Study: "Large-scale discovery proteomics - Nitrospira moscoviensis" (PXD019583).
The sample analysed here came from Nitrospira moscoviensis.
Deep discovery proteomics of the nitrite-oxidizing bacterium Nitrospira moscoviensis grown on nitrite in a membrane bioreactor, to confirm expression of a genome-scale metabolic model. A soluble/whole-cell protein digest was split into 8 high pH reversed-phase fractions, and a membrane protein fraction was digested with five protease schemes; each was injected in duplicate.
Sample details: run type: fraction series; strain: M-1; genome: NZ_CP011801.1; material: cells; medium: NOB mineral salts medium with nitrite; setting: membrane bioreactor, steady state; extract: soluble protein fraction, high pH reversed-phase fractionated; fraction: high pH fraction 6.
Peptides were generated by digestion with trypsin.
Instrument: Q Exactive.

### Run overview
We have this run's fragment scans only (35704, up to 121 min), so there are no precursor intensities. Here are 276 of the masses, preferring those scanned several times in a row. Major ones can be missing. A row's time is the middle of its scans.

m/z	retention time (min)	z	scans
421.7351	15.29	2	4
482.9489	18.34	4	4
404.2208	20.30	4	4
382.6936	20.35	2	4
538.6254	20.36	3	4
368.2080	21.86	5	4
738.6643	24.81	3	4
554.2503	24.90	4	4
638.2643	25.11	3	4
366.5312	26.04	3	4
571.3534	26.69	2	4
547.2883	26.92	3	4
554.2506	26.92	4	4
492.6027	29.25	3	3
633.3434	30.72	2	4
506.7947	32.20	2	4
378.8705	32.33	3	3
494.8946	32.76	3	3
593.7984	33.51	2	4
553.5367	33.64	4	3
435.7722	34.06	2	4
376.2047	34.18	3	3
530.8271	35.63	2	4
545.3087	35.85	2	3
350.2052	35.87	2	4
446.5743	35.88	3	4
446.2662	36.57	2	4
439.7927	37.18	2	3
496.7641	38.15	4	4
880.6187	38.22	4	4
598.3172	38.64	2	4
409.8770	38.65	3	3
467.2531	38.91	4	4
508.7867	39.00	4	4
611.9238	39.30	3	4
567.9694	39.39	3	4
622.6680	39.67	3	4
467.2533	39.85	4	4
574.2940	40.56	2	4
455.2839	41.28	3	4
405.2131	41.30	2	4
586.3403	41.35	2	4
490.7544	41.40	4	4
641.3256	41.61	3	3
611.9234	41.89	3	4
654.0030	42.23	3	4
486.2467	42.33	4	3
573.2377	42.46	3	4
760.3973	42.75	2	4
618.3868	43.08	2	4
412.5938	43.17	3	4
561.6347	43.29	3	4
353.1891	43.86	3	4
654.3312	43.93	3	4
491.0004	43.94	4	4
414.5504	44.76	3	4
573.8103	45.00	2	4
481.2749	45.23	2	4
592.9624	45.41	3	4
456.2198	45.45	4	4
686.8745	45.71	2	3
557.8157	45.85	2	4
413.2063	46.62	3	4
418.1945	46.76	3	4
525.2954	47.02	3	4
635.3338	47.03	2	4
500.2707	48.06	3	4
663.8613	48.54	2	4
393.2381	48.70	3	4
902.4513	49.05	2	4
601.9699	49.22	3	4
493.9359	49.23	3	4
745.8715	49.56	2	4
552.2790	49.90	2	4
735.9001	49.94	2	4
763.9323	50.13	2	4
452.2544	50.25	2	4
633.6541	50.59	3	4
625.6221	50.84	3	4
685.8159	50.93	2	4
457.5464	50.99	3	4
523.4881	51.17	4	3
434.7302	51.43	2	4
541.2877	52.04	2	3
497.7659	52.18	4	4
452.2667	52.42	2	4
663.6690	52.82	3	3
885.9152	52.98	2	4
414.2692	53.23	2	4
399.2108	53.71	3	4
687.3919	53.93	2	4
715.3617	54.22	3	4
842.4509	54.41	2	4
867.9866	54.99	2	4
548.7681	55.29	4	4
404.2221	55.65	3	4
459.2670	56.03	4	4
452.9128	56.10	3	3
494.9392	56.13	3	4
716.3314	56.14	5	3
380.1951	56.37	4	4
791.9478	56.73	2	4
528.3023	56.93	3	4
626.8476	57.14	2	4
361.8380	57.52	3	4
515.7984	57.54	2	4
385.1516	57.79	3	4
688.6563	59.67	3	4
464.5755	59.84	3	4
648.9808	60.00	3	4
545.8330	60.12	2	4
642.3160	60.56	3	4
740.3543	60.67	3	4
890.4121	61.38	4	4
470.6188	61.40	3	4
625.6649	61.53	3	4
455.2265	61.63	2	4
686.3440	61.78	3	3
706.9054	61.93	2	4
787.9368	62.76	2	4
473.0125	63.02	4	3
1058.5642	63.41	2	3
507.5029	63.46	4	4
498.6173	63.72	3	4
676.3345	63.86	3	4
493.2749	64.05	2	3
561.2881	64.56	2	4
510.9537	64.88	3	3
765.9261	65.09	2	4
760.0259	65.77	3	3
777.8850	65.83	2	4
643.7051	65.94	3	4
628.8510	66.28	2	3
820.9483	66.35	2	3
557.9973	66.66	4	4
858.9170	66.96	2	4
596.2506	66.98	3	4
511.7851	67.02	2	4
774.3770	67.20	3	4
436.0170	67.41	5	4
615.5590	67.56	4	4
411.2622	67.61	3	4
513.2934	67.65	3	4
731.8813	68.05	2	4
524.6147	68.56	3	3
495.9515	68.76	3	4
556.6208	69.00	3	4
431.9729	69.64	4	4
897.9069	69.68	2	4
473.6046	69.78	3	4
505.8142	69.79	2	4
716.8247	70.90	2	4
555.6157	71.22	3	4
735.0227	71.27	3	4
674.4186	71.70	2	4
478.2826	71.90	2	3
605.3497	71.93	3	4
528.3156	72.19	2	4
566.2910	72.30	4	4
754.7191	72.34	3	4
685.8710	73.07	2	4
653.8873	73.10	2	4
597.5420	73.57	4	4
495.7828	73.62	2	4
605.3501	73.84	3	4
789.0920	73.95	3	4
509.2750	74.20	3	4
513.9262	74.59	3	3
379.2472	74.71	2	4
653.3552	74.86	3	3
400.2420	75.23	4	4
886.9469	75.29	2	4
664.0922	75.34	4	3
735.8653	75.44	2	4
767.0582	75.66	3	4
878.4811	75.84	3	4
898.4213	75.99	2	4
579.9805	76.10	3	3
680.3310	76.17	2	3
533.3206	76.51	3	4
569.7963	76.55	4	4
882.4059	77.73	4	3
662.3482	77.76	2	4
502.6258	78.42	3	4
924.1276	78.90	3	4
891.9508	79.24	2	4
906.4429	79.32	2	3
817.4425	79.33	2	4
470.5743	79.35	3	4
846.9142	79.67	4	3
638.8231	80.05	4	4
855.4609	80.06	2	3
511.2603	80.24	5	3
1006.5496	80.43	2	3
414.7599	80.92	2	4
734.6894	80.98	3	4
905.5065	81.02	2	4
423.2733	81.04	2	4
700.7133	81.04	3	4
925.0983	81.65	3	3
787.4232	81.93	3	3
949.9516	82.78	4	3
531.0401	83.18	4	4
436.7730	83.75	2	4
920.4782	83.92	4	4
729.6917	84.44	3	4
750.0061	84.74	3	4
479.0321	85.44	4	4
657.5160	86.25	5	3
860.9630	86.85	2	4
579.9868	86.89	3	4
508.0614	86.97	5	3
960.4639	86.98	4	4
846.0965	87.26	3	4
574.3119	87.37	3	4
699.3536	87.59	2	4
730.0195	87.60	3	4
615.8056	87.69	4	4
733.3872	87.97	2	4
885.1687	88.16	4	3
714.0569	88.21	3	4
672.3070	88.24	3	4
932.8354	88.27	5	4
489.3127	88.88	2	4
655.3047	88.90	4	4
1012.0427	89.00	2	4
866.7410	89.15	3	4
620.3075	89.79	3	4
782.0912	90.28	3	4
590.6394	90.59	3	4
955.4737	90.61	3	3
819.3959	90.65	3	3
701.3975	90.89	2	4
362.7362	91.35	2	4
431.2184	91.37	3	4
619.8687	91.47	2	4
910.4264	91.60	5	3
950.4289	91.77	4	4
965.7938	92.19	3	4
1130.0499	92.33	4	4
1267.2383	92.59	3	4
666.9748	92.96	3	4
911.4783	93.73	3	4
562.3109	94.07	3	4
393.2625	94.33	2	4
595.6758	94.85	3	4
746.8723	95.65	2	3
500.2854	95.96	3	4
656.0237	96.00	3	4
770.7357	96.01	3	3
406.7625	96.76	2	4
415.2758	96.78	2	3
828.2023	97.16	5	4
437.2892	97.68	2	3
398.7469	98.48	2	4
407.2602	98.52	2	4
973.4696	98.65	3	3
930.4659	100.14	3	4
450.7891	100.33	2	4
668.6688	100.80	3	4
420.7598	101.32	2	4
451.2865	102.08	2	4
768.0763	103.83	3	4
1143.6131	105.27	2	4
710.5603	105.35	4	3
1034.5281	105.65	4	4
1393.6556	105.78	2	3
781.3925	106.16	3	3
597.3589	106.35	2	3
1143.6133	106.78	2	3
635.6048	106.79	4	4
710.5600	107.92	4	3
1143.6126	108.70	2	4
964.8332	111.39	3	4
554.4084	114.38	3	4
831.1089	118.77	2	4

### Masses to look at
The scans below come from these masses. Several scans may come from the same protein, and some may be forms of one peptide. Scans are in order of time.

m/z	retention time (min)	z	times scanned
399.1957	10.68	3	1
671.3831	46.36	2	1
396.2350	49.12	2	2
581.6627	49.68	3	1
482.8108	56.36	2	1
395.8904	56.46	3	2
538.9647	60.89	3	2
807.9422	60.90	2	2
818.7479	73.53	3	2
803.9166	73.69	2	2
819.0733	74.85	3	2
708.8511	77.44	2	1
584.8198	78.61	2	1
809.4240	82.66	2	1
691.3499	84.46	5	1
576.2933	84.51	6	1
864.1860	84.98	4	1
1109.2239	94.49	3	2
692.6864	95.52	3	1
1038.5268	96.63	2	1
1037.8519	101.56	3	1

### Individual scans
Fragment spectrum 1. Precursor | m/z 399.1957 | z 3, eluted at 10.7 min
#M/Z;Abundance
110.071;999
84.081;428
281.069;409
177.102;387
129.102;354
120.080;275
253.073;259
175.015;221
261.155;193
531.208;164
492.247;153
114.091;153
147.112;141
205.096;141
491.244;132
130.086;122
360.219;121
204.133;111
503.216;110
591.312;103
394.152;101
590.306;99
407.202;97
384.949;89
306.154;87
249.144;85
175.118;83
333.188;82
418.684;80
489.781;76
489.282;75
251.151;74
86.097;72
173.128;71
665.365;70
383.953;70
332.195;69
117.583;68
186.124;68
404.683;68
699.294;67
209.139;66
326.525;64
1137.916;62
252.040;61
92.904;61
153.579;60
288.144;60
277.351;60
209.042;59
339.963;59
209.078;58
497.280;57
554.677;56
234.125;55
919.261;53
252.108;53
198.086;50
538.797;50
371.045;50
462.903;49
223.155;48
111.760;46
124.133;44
Candidate peptides:
1. C(pyrocam)HLHPAHVGGK	75%
Protein: EfeO-type cupredoxin-like domain-containing protein (NITMOv2_4492, A0A0K2GIV1), if the peptide is right
Fragment annotation:
- 147.11: y1
- 204.13: y2
- 261.16: y3
- 360.22: y4
- 497.28: y5
- 249.14: y5++
- 665.37: y7
- 333.19: y7++
- 281.07: b2
- 394.15: b3
- 531.21: b4
- 699.29: b6
- 418.68: b7++
- 129.10: y1-H2O
- 130.09: y1-NH3
- 186.12: y2-H2O
- 253.07: a2
- 503.22: a4
- 306.15: int HPA
- 84.08: Imm-K-NH3
- 86.10: Imm-L/I
- 110.07: Imm-H

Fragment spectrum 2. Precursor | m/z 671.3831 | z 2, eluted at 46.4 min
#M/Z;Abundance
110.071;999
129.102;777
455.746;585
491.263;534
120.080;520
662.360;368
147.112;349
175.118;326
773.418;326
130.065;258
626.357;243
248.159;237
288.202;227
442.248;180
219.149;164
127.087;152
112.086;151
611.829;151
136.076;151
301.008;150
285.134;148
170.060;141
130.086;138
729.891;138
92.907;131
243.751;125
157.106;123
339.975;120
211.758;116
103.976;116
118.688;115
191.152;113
Candidate peptides:
1. RQLIDFHALTK	90%
Protein: Indole-3-glycerol phosphate synthase (trpC, A0A0K2GCM6)
Fragment annotation:
- 147.11: y1
- 248.16: y2
- 626.36: b5
- 773.42: b6
- 455.75: b7++
- 491.26: b8++
- 129.10: y1-H2O
- 130.09: y1-NH3
- 285.13: int FH
- 110.07: Imm-H
- 112.09: Imm-R-NH3
- 120.08: Imm-F

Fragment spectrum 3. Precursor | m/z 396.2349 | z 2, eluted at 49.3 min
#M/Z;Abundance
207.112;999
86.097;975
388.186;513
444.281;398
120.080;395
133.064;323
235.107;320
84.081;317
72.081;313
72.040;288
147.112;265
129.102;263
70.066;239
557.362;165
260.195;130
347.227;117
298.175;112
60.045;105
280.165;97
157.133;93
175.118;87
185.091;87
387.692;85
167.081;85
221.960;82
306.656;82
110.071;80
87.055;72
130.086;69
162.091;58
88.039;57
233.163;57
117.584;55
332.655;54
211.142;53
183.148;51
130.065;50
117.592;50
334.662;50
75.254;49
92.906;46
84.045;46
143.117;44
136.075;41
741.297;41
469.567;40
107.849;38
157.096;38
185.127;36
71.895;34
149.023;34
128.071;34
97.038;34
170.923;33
Candidate peptides:
1. SFIPSLK	99%
Protein: Histidinol dehydrogenase (hisD, A0A0K2G8J1)
Fragment annotation:
- 147.11: y1
- 260.20: y2
- 347.23: y3
- 444.28: y4
- 557.36: y5
- 235.11: b2
- 129.10: y1-H2O
- 130.09: y1-NH3
- 60.05: a1
- 207.11: a2
- 157.10: int PS-CO
- 167.08: int PS-H2O
- 183.15: int IP-CO
- 185.09: int PS
- 211.14: int IP
- 280.17: int IPS-H2O
- 298.18: int IPS
- 70.07: Imm-P
- 84.08: Imm-K-NH3
- 86.10: Imm-L/I
- 120.08: Imm-F

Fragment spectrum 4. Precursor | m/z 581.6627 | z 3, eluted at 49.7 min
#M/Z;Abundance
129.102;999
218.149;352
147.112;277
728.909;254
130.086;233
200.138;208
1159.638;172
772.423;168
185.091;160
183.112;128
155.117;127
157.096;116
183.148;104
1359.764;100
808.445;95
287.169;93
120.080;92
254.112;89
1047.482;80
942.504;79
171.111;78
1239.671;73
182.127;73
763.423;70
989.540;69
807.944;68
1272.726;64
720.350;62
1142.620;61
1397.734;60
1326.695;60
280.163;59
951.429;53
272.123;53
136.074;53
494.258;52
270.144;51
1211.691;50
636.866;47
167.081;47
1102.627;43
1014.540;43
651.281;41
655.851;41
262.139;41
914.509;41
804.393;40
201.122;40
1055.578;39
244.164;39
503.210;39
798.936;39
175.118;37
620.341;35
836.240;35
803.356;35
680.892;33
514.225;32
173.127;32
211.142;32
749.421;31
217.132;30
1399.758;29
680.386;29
Candidate peptides:
1. KASPSLGLLRPEFEAK	99%
Protein: Indole-3-glycerol phosphate synthase (trpC, A0A0K2GCM6)
Fragment annotation:
- 147.11: y1
- 218.15: y2
- 494.26: y4
- 720.35: y6
- 989.54: y8
- 1102.63: y9
- 1159.64: y10
- 1272.73: y11
- 636.87: y11++
- 1359.76: y12
- 680.39: y12++
- 728.91: y13++
- 772.42: y14++
- 807.94: y15++
- 200.14: b2
- 287.17: b3
- 763.42: b14++
- 798.94: b15++
- 129.10: y1-H2O
- 130.09: y1-NH3
- 201.12: y2-NH3
- 1142.62: y10-NH3
- 182.13: b2-H2O
- 183.11: b2-NH3
- 270.14: b3-NH3
- 157.10: int SP-CO
- 167.08: int SP-H2O
- 171.11: int LG
- 185.09: int SP
- 254.11: int SPS-H2O
- 272.12: int SPS
- 503.21: int PEFE
- 120.08: Imm-F
- 680.89: y12++ isotope
- 808.45: y15++ isotope

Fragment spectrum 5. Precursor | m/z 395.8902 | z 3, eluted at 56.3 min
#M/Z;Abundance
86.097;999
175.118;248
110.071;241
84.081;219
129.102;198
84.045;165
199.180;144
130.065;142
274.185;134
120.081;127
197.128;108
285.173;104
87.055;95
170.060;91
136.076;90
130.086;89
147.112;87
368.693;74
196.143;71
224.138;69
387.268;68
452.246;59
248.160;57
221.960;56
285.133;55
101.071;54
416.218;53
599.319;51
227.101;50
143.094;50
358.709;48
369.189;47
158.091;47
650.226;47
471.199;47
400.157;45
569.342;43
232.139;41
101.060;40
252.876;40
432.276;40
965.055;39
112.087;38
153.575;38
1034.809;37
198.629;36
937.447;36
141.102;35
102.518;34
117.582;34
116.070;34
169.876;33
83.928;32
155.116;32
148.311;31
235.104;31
Candidate peptides:
1. QLIDFHALTK	99%
Protein: Indole-3-glycerol phosphate synthase (trpC, A0A0K2GCM6)
Fragment annotation:
- 147.11: y1
- 248.16: y2
- 432.28: y4
- 569.34: y5
- 285.17: y5++
- 358.71: y6++
- 416.22: y7++
- 129.10: y1-H2O
- 130.09: y1-NH3
- 116.07: y2-NH3++
- 224.14: b2-H2O
- 452.25: b4-H2O
- 599.32: b5-H2O
- 368.69: b6-H2O++
- 369.19: b6-NH3++
- 101.07: a1
- 285.13: int FH
- 471.20: int DFHA
- 84.05: Imm-Q-NH3
- 84.08: Imm-K-NH3
- 86.10: Imm-L/I
- 110.07: Imm-H
- 120.08: Imm-F

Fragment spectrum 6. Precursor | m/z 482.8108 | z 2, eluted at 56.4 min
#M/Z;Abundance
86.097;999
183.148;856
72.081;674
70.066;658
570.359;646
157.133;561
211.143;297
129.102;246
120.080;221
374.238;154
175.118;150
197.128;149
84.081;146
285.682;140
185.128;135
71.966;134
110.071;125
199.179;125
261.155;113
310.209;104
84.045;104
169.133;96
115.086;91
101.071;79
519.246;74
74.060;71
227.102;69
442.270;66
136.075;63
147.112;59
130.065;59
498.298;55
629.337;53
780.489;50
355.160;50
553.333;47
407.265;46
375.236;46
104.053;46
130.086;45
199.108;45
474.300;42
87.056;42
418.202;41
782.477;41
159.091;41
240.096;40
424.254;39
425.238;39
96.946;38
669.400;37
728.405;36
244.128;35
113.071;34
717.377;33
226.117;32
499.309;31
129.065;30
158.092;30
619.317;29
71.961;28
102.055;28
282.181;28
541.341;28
Candidate peptides:
1. ALPIPVLNK	99%
Protein: Indole-3-glycerol phosphate synthase (trpC, A0A0K2GCM6)
Fragment annotation:
- 147.11: y1
- 261.16: y2
- 374.24: y3
- 570.36: y5
- 285.68: y5++
- 780.49: y7
- 185.13: b2
- 282.18: b3
- 129.10: y1-H2O
- 130.09: y1-NH3
- 244.13: y2-NH3
- 553.33: y5-NH3
- 157.13: a2
- 474.30: p-NH3++
- 169.13: int PV-CO
- 183.15: int LP-CO
- 197.13: int PV
- 211.14: int LP
- 310.21: int IPV
- 407.27: int PIPV
- 424.25: int PVLN
- 70.07: Imm-P
- 72.08: Imm-V
- 84.08: Imm-K-NH3
- 86.10: Imm-L/I
- 87.06: Imm-N

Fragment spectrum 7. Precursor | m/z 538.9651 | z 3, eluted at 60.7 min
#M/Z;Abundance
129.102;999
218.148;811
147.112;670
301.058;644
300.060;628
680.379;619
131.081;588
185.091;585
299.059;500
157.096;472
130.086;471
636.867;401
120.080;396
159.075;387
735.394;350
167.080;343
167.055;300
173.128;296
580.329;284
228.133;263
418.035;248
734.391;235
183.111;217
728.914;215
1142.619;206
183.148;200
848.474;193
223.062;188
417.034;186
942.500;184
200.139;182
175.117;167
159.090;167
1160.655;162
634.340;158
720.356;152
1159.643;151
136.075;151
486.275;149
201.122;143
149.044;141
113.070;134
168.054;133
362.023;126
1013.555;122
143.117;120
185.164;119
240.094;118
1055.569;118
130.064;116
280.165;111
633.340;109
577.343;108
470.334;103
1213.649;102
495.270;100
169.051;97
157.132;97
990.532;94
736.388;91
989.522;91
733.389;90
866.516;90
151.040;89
Relative to scan 4, this peptide measures about 128.09 Da lighter. The peaks in common include scan 4's y1, y2, y6, y8, y10, y11++, y12++ and y13++. Moved by the same mass: scan 4's b3 to 159.08 (b2 here).
Candidate peptides:
1. ASPSLGLLRPEFEAK	99%
Protein: Indole-3-glycerol phosphate synthase (trpC, A0A0K2GCM6)
Fragment annotation:
- 147.11: y1
- 218.15: y2
- 720.36: y6
- 989.52: y8
- 495.27: y8++
- 1159.64: y10
- 580.33: y10++
- 636.87: y11++
- 680.38: y12++
- 728.91: y13++
- 159.08: b2
- 129.10: y1-H2O
- 130.09: y1-NH3
- 200.14: y2-H2O
- 201.12: y2-NH3
- 486.28: y8-H2O++
- 1142.62: y10-NH3
- 131.08: a2
- 228.13: a3
- 120.08: Imm-F
- 990.53: y8 isotope
- 1160.66: y10 isotope

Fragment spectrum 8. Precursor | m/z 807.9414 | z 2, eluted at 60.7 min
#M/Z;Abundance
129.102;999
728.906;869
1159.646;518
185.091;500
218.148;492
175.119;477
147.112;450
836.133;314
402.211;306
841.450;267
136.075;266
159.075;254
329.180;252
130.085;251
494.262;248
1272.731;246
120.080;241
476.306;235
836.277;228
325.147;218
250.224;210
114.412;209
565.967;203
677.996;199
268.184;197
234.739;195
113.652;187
The same neutral mass as scan 7, in a different charge state and at about the same time. Shared peaks include that scan's b2, y1, y2, y10 and y13++.
Candidate peptides:
1. ASPSLGLLRPEFEAK	90%
Protein: Indole-3-glycerol phosphate synthase (trpC, A0A0K2GCM6)
Fragment annotation:
- 147.11: y1
- 218.15: y2
- 494.26: y4
- 1159.65: y10
- 1272.73: y11
- 728.91: y13++
- 159.08: b2
- 129.10: y1-H2O
- 130.09: y1-NH3
- 329.18: y3-H2O
- 325.15: b4-H2O
- 185.09: int SP
- 120.08: Imm-F

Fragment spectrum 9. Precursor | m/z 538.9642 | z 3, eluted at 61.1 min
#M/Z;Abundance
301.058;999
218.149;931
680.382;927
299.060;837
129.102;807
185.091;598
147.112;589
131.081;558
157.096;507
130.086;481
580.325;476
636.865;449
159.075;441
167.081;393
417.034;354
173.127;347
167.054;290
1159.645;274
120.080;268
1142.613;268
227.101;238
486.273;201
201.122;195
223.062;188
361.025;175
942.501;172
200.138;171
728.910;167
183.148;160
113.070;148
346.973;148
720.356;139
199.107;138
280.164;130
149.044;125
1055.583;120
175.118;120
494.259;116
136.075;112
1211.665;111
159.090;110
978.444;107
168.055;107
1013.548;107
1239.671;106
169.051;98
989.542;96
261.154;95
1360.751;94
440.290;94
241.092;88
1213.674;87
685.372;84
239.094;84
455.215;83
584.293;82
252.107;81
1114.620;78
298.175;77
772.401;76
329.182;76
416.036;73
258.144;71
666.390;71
The same neutral mass as scan 8, at another charge and at about the same time. Shared peaks include that scan's b2, y1, y2, y4, y10 and y13++.
Candidate peptides:
1. ASPSLGLLRPEFEAK	99%
Protein: Indole-3-glycerol phosphate synthase (trpC, A0A0K2GCM6)
Fragment annotation:
- 147.11: y1
- 218.15: y2
- 494.26: y4
- 720.36: y6
- 989.54: y8
- 1159.65: y10
- 580.33: y10++
- 636.87: y11++
- 680.38: y12++
- 728.91: y13++
- 159.08: b2
- 129.10: y1-H2O
- 130.09: y1-NH3
- 200.14: y2-H2O
- 201.12: y2-NH3
- 329.18: y3-H2O
- 486.27: y8-H2O++
- 1142.61: y10-NH3
- 131.08: a2
- 157.10: int SP-CO
- 167.08: int SP-H2O
- 185.09: int SP
- 199.11: int PE-CO
- 227.10: int PE
- 258.14: int SLG
- 280.16: int PSL-H2O
- 298.18: int PSL
- 120.08: Imm-F

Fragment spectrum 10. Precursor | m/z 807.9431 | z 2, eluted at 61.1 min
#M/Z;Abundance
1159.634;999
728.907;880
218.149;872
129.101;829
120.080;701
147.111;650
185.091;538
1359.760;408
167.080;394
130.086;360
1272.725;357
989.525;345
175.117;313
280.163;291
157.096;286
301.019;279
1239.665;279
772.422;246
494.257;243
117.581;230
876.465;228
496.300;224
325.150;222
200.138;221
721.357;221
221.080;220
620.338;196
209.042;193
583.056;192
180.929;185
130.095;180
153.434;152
The same neutral mass as scan 9, in a different charge state and at about the same time. Shared peaks include that scan's y1, y2, y4, y8, y10 and y13++.
Candidate peptides:
1. ASPSLGLLRPEFEAK	99%
Protein: Indole-3-glycerol phosphate synthase (trpC, A0A0K2GCM6)
Fragment annotation:
- 147.11: y1
- 218.15: y2
- 494.26: y4
- 876.47: y7
- 989.53: y8
- 1159.63: y10
- 1272.73: y11
- 1359.76: y12
- 728.91: y13++
- 772.42: y14++
- 129.10: y1-H2O
- 130.09: y1-NH3
- 200.14: y2-H2O
- 325.15: b4-H2O
- 157.10: int SP-CO
- 167.08: int SP-H2O
- 185.09: int SP
- 120.08: Imm-F

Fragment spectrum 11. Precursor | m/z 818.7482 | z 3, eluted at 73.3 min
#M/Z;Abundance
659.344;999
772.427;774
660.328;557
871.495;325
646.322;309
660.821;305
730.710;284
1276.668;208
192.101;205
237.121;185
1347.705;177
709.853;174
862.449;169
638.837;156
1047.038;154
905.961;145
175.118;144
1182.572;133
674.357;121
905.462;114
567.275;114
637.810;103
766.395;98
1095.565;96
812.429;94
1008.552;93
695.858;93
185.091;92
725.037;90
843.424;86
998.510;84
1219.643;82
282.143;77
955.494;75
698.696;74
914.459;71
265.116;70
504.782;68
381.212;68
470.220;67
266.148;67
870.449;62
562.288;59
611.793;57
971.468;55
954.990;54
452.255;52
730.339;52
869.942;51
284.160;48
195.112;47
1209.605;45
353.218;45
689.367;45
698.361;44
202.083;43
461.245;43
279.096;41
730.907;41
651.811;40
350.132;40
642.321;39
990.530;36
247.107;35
Candidate peptides:
1. YTPPSVADYIAGPNHVLPTGGTAR	99%
Protein: Histidinol dehydrogenase (hisD, A0A0K2G8J1)
Fragment annotation:
- 175.12: y1
- 461.25: y5
- 562.29: y6
- 659.34: y7
- 772.43: y8
- 871.50: y9
- 1008.55: y10
- 504.78: y10++
- 1219.64: y12
- 1276.67: y13
- 638.84: y13++
- 1347.71: y14
- 674.36: y14++
- 812.43: y16++
- 869.94: y17++
- 905.46: y18++
- 954.99: y19++
- 998.51: y20++
- 1047.04: y21++
- 698.36: y21+++
- 1095.57: y22++
- 730.71: y22+++
- 265.12: b2
- 642.32: y7-NH3
- 247.11: b2-H2O
- 237.12: a2
- 185.09: int PS
- 195.11: int PP
- 266.15: int PSV-H2O
- 279.10: int DY
- 282.14: int PPS
- 284.16: int PSV
- 350.13: int ADY
- 381.21: int PPSV
- 470.22: int PSVAD
- 567.28: int PPSVAD
- 698.70: y21+++ isotope
- 870.45: y17++ isotope
- 905.96: y18++ isotope
- 955.49: y19++ isotope

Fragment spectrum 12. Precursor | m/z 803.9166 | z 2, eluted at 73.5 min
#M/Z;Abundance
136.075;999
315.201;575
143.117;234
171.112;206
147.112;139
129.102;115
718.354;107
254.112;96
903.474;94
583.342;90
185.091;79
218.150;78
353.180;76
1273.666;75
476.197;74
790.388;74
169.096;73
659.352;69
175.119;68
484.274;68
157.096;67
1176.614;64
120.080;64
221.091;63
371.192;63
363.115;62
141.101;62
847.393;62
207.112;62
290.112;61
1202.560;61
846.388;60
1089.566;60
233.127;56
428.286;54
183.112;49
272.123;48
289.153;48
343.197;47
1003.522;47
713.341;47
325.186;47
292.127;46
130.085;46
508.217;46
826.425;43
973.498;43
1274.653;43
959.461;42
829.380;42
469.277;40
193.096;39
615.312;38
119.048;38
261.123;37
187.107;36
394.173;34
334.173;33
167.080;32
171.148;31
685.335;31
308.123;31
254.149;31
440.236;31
Candidate peptides:
1. AVYPSSVLMC(cam)AIPAK	99%
Protein: Histidinol dehydrogenase (hisD, A0A0K2G8J1)
Fragment annotation:
- 147.11: y1
- 218.15: y2
- 315.20: y3
- 428.29: y4
- 659.35: y6
- 790.39: y7
- 903.47: y8
- 1089.57: y10
- 1176.61: y11
- 1273.67: y12
- 171.11: b2
- 334.17: b3
- 129.10: y1-H2O
- 130.09: y1-NH3
- 143.12: a2
- 141.10: int PA-CO
- 157.10: int PS-CO
- 167.08: int PS-H2O
- 169.10: int PA
- 185.09: int PS
- 187.11: int SV
- 233.13: int YP-CO
- 254.11: int PSS-H2O
- 261.12: int YP
- 272.12: int PSS
- 363.12: int MC(cam)A
- 371.19: int PSSV
- 476.20: int LMC(cam)A
- 484.27: int PSSVL
- 615.31: int PSSVLM
- 136.08: Imm-Y

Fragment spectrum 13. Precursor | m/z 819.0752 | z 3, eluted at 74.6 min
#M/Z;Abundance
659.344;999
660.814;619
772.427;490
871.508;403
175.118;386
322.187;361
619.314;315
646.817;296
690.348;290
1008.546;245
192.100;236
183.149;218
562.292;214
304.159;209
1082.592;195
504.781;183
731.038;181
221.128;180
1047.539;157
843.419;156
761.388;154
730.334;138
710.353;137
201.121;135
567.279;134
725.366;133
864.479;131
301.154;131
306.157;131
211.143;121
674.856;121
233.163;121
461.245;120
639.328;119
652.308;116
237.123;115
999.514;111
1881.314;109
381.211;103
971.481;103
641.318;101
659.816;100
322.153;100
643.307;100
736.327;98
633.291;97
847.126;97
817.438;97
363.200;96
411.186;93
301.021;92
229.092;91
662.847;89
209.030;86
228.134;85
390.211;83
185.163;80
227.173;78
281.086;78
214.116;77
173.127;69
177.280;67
Compared with scan 11, this peptide measures about 0.98 Da heavier. Shared peaks include scan 11's y1, y5, y6, y7, y8, y9, y10 and y10++. Moved by the same mass, divided by the ion's charge: scan 11's y13++ to 639.33, y14++ to 674.86, y21++ to 1047.54, y22+++ to 731.04.
Candidate peptides:
1. YTPPSVADYIAGPN(deam)HVLPTGGTAR	85%
Protein: Histidinol dehydrogenase (hisD, A0A0K2G8J1)
Fragment annotation:
- 175.12: y1
- 461.25: y5
- 562.29: y6
- 659.34: y7
- 772.43: y8
- 871.51: y9
- 1008.55: y10
- 504.78: y10++
- 639.33: y13++
- 674.86: y14++
- 1047.54: y21++
- 731.04: y22+++
- 237.12: a2
- 381.21: int PPSV
- 567.28: int PPSVAD

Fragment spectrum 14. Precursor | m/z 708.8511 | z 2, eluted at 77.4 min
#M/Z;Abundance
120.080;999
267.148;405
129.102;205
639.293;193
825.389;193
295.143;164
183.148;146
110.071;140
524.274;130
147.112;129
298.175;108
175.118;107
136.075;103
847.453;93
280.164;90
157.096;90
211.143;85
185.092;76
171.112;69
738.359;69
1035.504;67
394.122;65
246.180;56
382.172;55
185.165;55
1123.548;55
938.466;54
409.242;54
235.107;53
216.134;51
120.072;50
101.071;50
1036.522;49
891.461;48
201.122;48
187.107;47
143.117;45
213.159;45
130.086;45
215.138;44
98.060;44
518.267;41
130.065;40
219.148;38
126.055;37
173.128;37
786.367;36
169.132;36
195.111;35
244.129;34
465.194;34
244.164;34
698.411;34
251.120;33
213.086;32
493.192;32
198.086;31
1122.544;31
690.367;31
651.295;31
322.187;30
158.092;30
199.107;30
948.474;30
Candidate peptides:
1. FFSPLSVN(deam)DYVK	99%
Protein: Histidinol dehydrogenase (hisD, A0A0K2G8J1)
Fragment annotation:
- 147.11: y1
- 246.18: y2
- 409.24: y3
- 524.27: y4
- 639.29: y5
- 738.36: y6
- 825.39: y7
- 938.47: y8
- 518.27: y9++
- 1122.54: y10
- 295.14: b2
- 382.17: b3
- 129.10: y1-H2O
- 130.09: y1-NH3
- 267.15: a2
- 157.10: int SP-CO
- 173.13: int LS-CO
- 183.15: int PL-CO
- 185.09: int SP
- 187.11: int SV
- 201.12: int LS
- 211.14: int PL
- 235.11: int FS
- 280.16: int SPL-H2O
- 298.18: int SPL
- 394.12: int N(deam)DY
- 493.19: int VN(deam)DY
- 120.08: Imm-F
- 136.08: Imm-Y

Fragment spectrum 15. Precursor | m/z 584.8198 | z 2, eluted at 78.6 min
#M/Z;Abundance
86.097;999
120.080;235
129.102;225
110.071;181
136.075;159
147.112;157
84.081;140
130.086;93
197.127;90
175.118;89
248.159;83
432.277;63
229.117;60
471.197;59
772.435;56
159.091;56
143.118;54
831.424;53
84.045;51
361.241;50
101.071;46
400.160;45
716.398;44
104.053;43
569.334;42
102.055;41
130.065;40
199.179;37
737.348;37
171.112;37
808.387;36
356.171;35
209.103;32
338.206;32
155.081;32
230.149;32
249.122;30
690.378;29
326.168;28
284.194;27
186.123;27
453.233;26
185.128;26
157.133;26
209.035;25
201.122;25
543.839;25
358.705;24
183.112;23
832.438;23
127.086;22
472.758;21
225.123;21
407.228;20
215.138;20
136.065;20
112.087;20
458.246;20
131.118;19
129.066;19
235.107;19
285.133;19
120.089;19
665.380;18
Relative to scan 5, the neutral mass is about 17.02 Da lighter. Recurring here: that scan's y1, y2, y4, y5 and y6++.
Candidate peptides:
1. (pyro)-QLIDFHALTK	99%
Protein: Indole-3-glycerol phosphate synthase (trpC, A0A0K2GCM6)
Fragment annotation:
- 147.11: y1
- 248.16: y2
- 361.24: y3
- 432.28: y4
- 569.33: y5
- 716.40: y6
- 358.71: y6++
- 831.42: y7
- 472.76: y8++
- 225.12: b2
- 338.21: b3
- 453.23: b4
- 737.35: b6
- 808.39: b7
- 129.10: y1-H2O
- 130.09: y1-NH3
- 230.15: y2-H2O
- 84.05: a1
- 197.13: a2
- 157.13: int AL-CO
- 185.13: int AL
- 201.12: int ID-CO
- 209.10: int HA
- 215.14: int LT
- 229.12: int ID
- 285.13: int FH
- 356.17: int FHA
- 400.16: int DFH
- 471.20: int DFHA
- 84.08: Imm-K-NH3
- 86.10: Imm-L/I
- 101.07: Imm-Q
- 110.07: Imm-H
- 120.08: Imm-F

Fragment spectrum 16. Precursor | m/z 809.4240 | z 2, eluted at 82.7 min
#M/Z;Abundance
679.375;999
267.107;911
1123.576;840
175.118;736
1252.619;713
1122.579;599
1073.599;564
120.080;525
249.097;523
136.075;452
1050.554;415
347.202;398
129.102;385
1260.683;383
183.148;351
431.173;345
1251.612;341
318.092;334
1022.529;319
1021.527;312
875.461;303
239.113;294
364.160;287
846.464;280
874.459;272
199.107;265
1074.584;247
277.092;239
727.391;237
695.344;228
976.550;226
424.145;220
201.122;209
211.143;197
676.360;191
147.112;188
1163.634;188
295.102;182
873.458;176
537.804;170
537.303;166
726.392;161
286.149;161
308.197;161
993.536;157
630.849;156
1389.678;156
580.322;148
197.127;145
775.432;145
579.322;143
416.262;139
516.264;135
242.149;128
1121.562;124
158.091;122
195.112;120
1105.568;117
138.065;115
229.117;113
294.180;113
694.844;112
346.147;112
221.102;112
Candidate peptides:
1. DGSPPLGFAVTLDATR selected as M+1	90%
Protein: Indole-3-glycerol phosphate synthase (trpC, A0A0K2GCM6)
Fragment annotation:
- 175.12: y1
- 347.20: y3
- 676.36: y6
- 775.43: y7
- 846.46: y8
- 993.54: y9
- 1050.55: y10
- 1163.63: y11
- 1260.68: y12
- 630.85: y12++
- 679.38: y13++
- 158.09: y1-NH3
- 1252.62: b13-H2O
- 308.20: int PPL
- 120.08: Imm-F

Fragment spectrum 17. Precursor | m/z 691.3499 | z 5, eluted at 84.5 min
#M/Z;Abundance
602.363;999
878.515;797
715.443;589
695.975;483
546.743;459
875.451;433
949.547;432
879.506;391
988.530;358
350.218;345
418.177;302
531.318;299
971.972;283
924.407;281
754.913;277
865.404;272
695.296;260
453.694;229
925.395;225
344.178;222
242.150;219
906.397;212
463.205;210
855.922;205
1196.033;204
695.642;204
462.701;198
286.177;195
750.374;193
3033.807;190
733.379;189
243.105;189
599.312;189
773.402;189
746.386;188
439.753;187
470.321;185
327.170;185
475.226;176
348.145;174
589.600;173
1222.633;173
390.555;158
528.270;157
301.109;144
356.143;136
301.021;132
Candidate peptides:
1. AYHEHGASAVSVLTDKEFFQGDLAYLADIKR selected as M+1	90%
Protein: Indole-3-glycerol phosphate synthase (trpC, A0A0K2GCM6)
Fragment annotation:
- 531.32: y4
- 602.36: y5
- 715.44: y6
- 878.52: y7
- 439.75: y7++
- 949.55: y8
- 695.30: b6
- 348.15: b6++
- 924.41: b9
- 462.70: b9++
- 971.97: b18++
- 418.18: b8-H2O++
- 906.40: b9-H2O
- 453.69: b9-H2O++
- 546.74: b11-H2O++
- 344.18: a3
- 286.18: int VSV
- 463.21: b9++ isotope

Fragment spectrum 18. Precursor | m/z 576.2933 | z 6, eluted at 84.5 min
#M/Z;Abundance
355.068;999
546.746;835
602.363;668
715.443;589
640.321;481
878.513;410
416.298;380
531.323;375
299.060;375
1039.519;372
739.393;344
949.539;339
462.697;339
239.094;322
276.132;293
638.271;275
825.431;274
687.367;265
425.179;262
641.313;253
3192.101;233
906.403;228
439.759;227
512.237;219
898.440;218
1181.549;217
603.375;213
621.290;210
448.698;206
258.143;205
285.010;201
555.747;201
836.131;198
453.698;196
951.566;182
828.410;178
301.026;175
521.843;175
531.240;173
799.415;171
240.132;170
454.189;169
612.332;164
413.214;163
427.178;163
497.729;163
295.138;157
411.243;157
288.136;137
Candidate peptides:
1. AYHEHGASAVSVLTDKEFFQGDLAYLADIKR selected as M+1	90%
Protein: Indole-3-glycerol phosphate synthase (trpC, A0A0K2GCM6)
Fragment annotation:
- 416.30: y3
- 531.32: y4
- 602.36: y5
- 715.44: y6
- 878.51: y7
- 439.76: y7++
- 949.54: y8
- 638.27: b5
- 427.18: b8++
- 462.70: b9++
- 512.24: b10++
- 555.75: b11++
- 898.44: b17++
- 906.40: b9-H2O
- 453.70: b9-H2O++
- 546.75: b11-H2O++
- 240.13: int KE-H2O
- 258.14: int KE
- 276.13: int FQ

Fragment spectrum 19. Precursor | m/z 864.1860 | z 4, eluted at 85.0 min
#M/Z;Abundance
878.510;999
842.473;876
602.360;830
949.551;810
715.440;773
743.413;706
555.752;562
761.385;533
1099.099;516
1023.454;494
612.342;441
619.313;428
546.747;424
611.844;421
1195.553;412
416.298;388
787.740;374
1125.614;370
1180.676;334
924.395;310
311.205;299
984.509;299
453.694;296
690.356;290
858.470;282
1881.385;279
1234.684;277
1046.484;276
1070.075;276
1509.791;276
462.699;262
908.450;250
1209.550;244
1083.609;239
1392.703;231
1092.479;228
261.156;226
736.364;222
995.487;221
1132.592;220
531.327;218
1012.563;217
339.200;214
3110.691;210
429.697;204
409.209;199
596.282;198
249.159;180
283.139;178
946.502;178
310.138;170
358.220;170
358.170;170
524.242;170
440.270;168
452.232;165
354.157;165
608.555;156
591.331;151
Candidate peptides:
1. AYHEHGASAVSVLTDKEFFQGDLAYLADIKR selected as M+2	90%
Protein: Indole-3-glycerol phosphate synthase (trpC, A0A0K2GCM6)
Fragment annotation:
- 416.30: y3
- 531.33: y4
- 602.36: y5
- 715.44: y6
- 358.22: y6++
- 878.51: y7
- 949.55: y8
- 1234.68: y11
- 1509.79: y13
- 984.51: y27+++
- 924.40: b9
- 462.70: b9++
- 1023.45: b10
- 555.75: b11++
- 1209.55: b12
- 1195.55: b22++
- 354.16: b3-H2O
- 453.69: b9-H2O++
- 1092.48: b11-H2O
- 546.75: b11-H2O++
- 596.28: b12-H2O++

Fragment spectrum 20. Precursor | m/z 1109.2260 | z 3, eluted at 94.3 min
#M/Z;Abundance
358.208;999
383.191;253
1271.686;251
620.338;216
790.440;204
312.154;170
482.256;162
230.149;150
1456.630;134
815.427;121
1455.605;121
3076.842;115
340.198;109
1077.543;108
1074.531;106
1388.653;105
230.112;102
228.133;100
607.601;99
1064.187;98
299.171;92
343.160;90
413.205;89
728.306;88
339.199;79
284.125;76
Candidate peptides:
1. TKTWMYQDNDATLGQVVTPVDAVGIYVPGGK selected as M+2	60%
Protein: Histidinol dehydrogenase (hisD, A0A0K2G8J1), if the peptide is right
Fragment annotation:
- 358.21: y4
- 620.34: y6
- 790.44: y8
- 1271.69: y13
- 230.15: b2
- 1455.61: b12
- 728.31: b12++
- 340.20: y4-H2O
- 228.13: int QV
- 299.17: int LGQ
- 312.15: int PVD
- 343.16: int DAVG
- 383.19: int PVDA
- 482.26: int PVDAV

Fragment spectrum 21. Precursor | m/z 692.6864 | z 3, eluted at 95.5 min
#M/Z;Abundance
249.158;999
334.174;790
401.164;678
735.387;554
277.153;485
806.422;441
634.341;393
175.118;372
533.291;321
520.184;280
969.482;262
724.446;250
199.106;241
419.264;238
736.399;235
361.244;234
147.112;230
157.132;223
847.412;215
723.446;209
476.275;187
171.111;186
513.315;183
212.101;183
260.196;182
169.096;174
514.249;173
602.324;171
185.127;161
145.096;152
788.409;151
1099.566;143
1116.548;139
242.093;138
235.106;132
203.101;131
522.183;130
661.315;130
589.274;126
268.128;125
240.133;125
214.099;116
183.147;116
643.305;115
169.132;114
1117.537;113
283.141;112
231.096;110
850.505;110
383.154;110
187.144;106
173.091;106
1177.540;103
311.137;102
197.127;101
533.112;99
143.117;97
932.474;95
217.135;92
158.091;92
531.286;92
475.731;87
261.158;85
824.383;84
Candidate peptides:
1. YIGIPTSDLFYATTGN(deam)TLK	98%
Protein: EfeO-type cupredoxin-like domain-containing protein (NITMOv2_4492, A0A0K2GIV1)
Fragment annotation:
- 147.11: y1
- 260.20: y2
- 361.24: y3
- 476.28: y4
- 533.29: y5
- 634.34: y6
- 735.39: y7
- 806.42: y8
- 969.48: y9
- 1116.55: y10
- 277.15: b2
- 334.17: b3
- 847.41: b8
- 788.41: y8-H2O
- 249.16: a2
- 143.12: int IG-CO
- 145.10: int AT-CO
- 171.11: int IG
- 173.09: int AT
- 199.11: int PT
- 203.10: int TT
- 235.11: int YA
- 261.16: int LF
- 283.14: int FY-CO
- 311.14: int FY
- 401.16: int PTSD
- 514.25: int PTSDL
- 661.32: int PTSDLF

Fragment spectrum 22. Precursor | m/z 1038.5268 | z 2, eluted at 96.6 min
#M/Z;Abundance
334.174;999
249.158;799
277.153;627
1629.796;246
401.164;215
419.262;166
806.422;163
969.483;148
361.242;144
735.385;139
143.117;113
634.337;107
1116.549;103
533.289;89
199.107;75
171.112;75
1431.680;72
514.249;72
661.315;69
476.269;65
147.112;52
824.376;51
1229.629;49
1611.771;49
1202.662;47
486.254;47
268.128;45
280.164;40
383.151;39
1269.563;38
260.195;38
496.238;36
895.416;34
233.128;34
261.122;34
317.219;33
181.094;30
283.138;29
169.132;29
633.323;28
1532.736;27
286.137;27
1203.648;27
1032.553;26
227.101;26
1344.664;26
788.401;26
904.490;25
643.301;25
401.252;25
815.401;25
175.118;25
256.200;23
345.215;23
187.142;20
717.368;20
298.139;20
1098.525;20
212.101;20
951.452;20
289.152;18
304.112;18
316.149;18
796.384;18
Same neutral mass as scan 21, at another charge. The peaks in common include that scan's y3, y4, y5, y6, y7, y8, y9 and y10.
Candidate peptides:
1. YIGIPTSDLFYATTGN(deam)TLK	99%
Protein: EfeO-type cupredoxin-like domain-containing protein (NITMOv2_4492, A0A0K2GIV1)
Fragment annotation:
- 147.11: y1
- 260.20: y2
- 361.24: y3
- 476.27: y4
- 533.29: y5
- 634.34: y6
- 735.39: y7
- 806.42: y8
- 969.48: y9
- 1116.55: y10
- 1229.63: y11
- 1344.66: y12
- 1431.68: y13
- 1532.74: y14
- 1629.80: y15
- 815.40: y15++
- 277.15: b2
- 334.17: b3
- 717.37: y7-H2O
- 1611.77: y15-H2O
- 249.16: a2
- 143.12: int IG-CO
- 171.11: int IG
- 181.09: int PT-H2O
- 199.11: int PT
- 268.13: int PTS-H2O
- 286.14: int PTS
- 298.14: int SDL-H2O
- 304.11: int TSD
- 316.15: int SDL
- 401.16: int PTSD
- 514.25: int PTSDL
- 661.32: int PTSDLF

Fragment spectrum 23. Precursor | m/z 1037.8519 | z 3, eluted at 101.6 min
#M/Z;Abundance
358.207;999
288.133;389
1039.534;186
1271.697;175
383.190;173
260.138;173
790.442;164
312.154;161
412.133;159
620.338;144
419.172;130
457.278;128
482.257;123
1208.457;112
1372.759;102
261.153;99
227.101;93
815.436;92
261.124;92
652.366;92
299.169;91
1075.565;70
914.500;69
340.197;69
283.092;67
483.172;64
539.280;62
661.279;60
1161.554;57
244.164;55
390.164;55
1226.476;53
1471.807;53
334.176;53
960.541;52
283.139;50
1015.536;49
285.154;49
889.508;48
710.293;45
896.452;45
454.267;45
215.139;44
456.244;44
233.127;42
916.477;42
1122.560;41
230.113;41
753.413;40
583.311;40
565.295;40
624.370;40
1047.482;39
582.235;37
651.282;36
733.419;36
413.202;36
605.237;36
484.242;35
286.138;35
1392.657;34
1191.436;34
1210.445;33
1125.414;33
Candidate peptides:
1. TWMYQDNDATLGQVVTP(ox)VDAVGIYVPGGK selected as M+1	75%
2. TWM(ox)YQDNDATLGQVVTPVDAVGIYVPGGK selected as M+1	10%
Positional isomers that this scan does not fully resolve.
Protein: Histidinol dehydrogenase (hisD, A0A0K2G8J1)
Fragment annotation (best match):
- 261.15: y3
- 358.21: y4
- 457.28: y5
- 620.34: y6
- 733.42: y7
- 790.44: y8
- 889.51: y9
- 960.54: y10
- 1075.57: y11
- 288.13: b2
- 419.17: b3
- 582.24: b4
- 710.29: b5
- 1125.41: b9
- 1226.48: b10
- 340.20: y4-H2O
- 1208.46: b10-H2O
- 260.14: a2
- 215.14: int TL
- 285.15: int GQV
- 286.14: int VDA
- 299.17: int LGQ
- 334.18: int GIY

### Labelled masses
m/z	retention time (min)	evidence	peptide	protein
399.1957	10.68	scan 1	C(pyrocam)HLHPAHVGGK (uncertain)	EfeO-type cupredoxin-like domain-containing protein (A0A0K2GIV1), if the peptide is right
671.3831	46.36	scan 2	RQLIDFHALTK	trpC
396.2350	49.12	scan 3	SFIPSLK	hisD
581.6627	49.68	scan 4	KASPSLGLLRPEFEAK	trpC
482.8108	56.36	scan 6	ALPIPVLNK	trpC
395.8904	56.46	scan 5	QLIDFHALTK	trpC
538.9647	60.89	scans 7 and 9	ASPSLGLLRPEFEAK	trpC
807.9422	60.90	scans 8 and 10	ASPSLGLLRPEFEAK	trpC
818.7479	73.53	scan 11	YTPPSVADYIAGPNHVLPTGGTAR	hisD
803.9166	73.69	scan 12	AVYPSSVLMC(cam)AIPAK	hisD
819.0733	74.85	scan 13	YTPPSVADYIAGPN(deam)HVLPTGGTAR	hisD
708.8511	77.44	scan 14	FFSPLSVN(deam)DYVK	hisD
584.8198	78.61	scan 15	(pyro)-QLIDFHALTK	trpC
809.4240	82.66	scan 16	DGSPPLGFAVTLDATR selected as M+1	trpC
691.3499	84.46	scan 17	AYHEHGASAVSVLTDKEFFQGDLAYLADIKR selected as M+1	trpC
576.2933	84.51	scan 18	AYHEHGASAVSVLTDKEFFQGDLAYLADIKR selected as M+1	trpC
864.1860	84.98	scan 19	AYHEHGASAVSVLTDKEFFQGDLAYLADIKR selected as M+2	trpC
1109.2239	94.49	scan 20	TKTWMYQDNDATLGQVVTPVDAVGIYVPGGK selected as M+2 (uncertain)	hisD, if the peptide is right
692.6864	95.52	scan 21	YIGIPTSDLFYATTGN(deam)TLK	EfeO-type cupredoxin-like domain-containing protein (A0A0K2GIV1)
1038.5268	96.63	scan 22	YIGIPTSDLFYATTGN(deam)TLK	EfeO-type cupredoxin-like domain-containing protein (A0A0K2GIV1)
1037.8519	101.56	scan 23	TWMYQDNDATLGQVVTP(ox)VDAVGIYVPGGK selected as M+1 (site uncertain)	hisD

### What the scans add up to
- Scans 2, 4, 5, 6, 7, 8, 9, 10, 15, 16, 17, 18 and 19: 7 peptides of Indole-3-glycerol phosphate synthase (trpC, A0A0K2GCM6). These scans cover residues 32-47, 60-75, 84-123 and 153-163 of its 277 residues.
- Scans 3, 11, 12, 13, 14 and 23: 5 peptides of Histidinol dehydrogenase (hisD, A0A0K2G8J1). These scans cover residues 10-16, 105-148 and 352-387 of its 427 residues. Scan 20 may belong here too.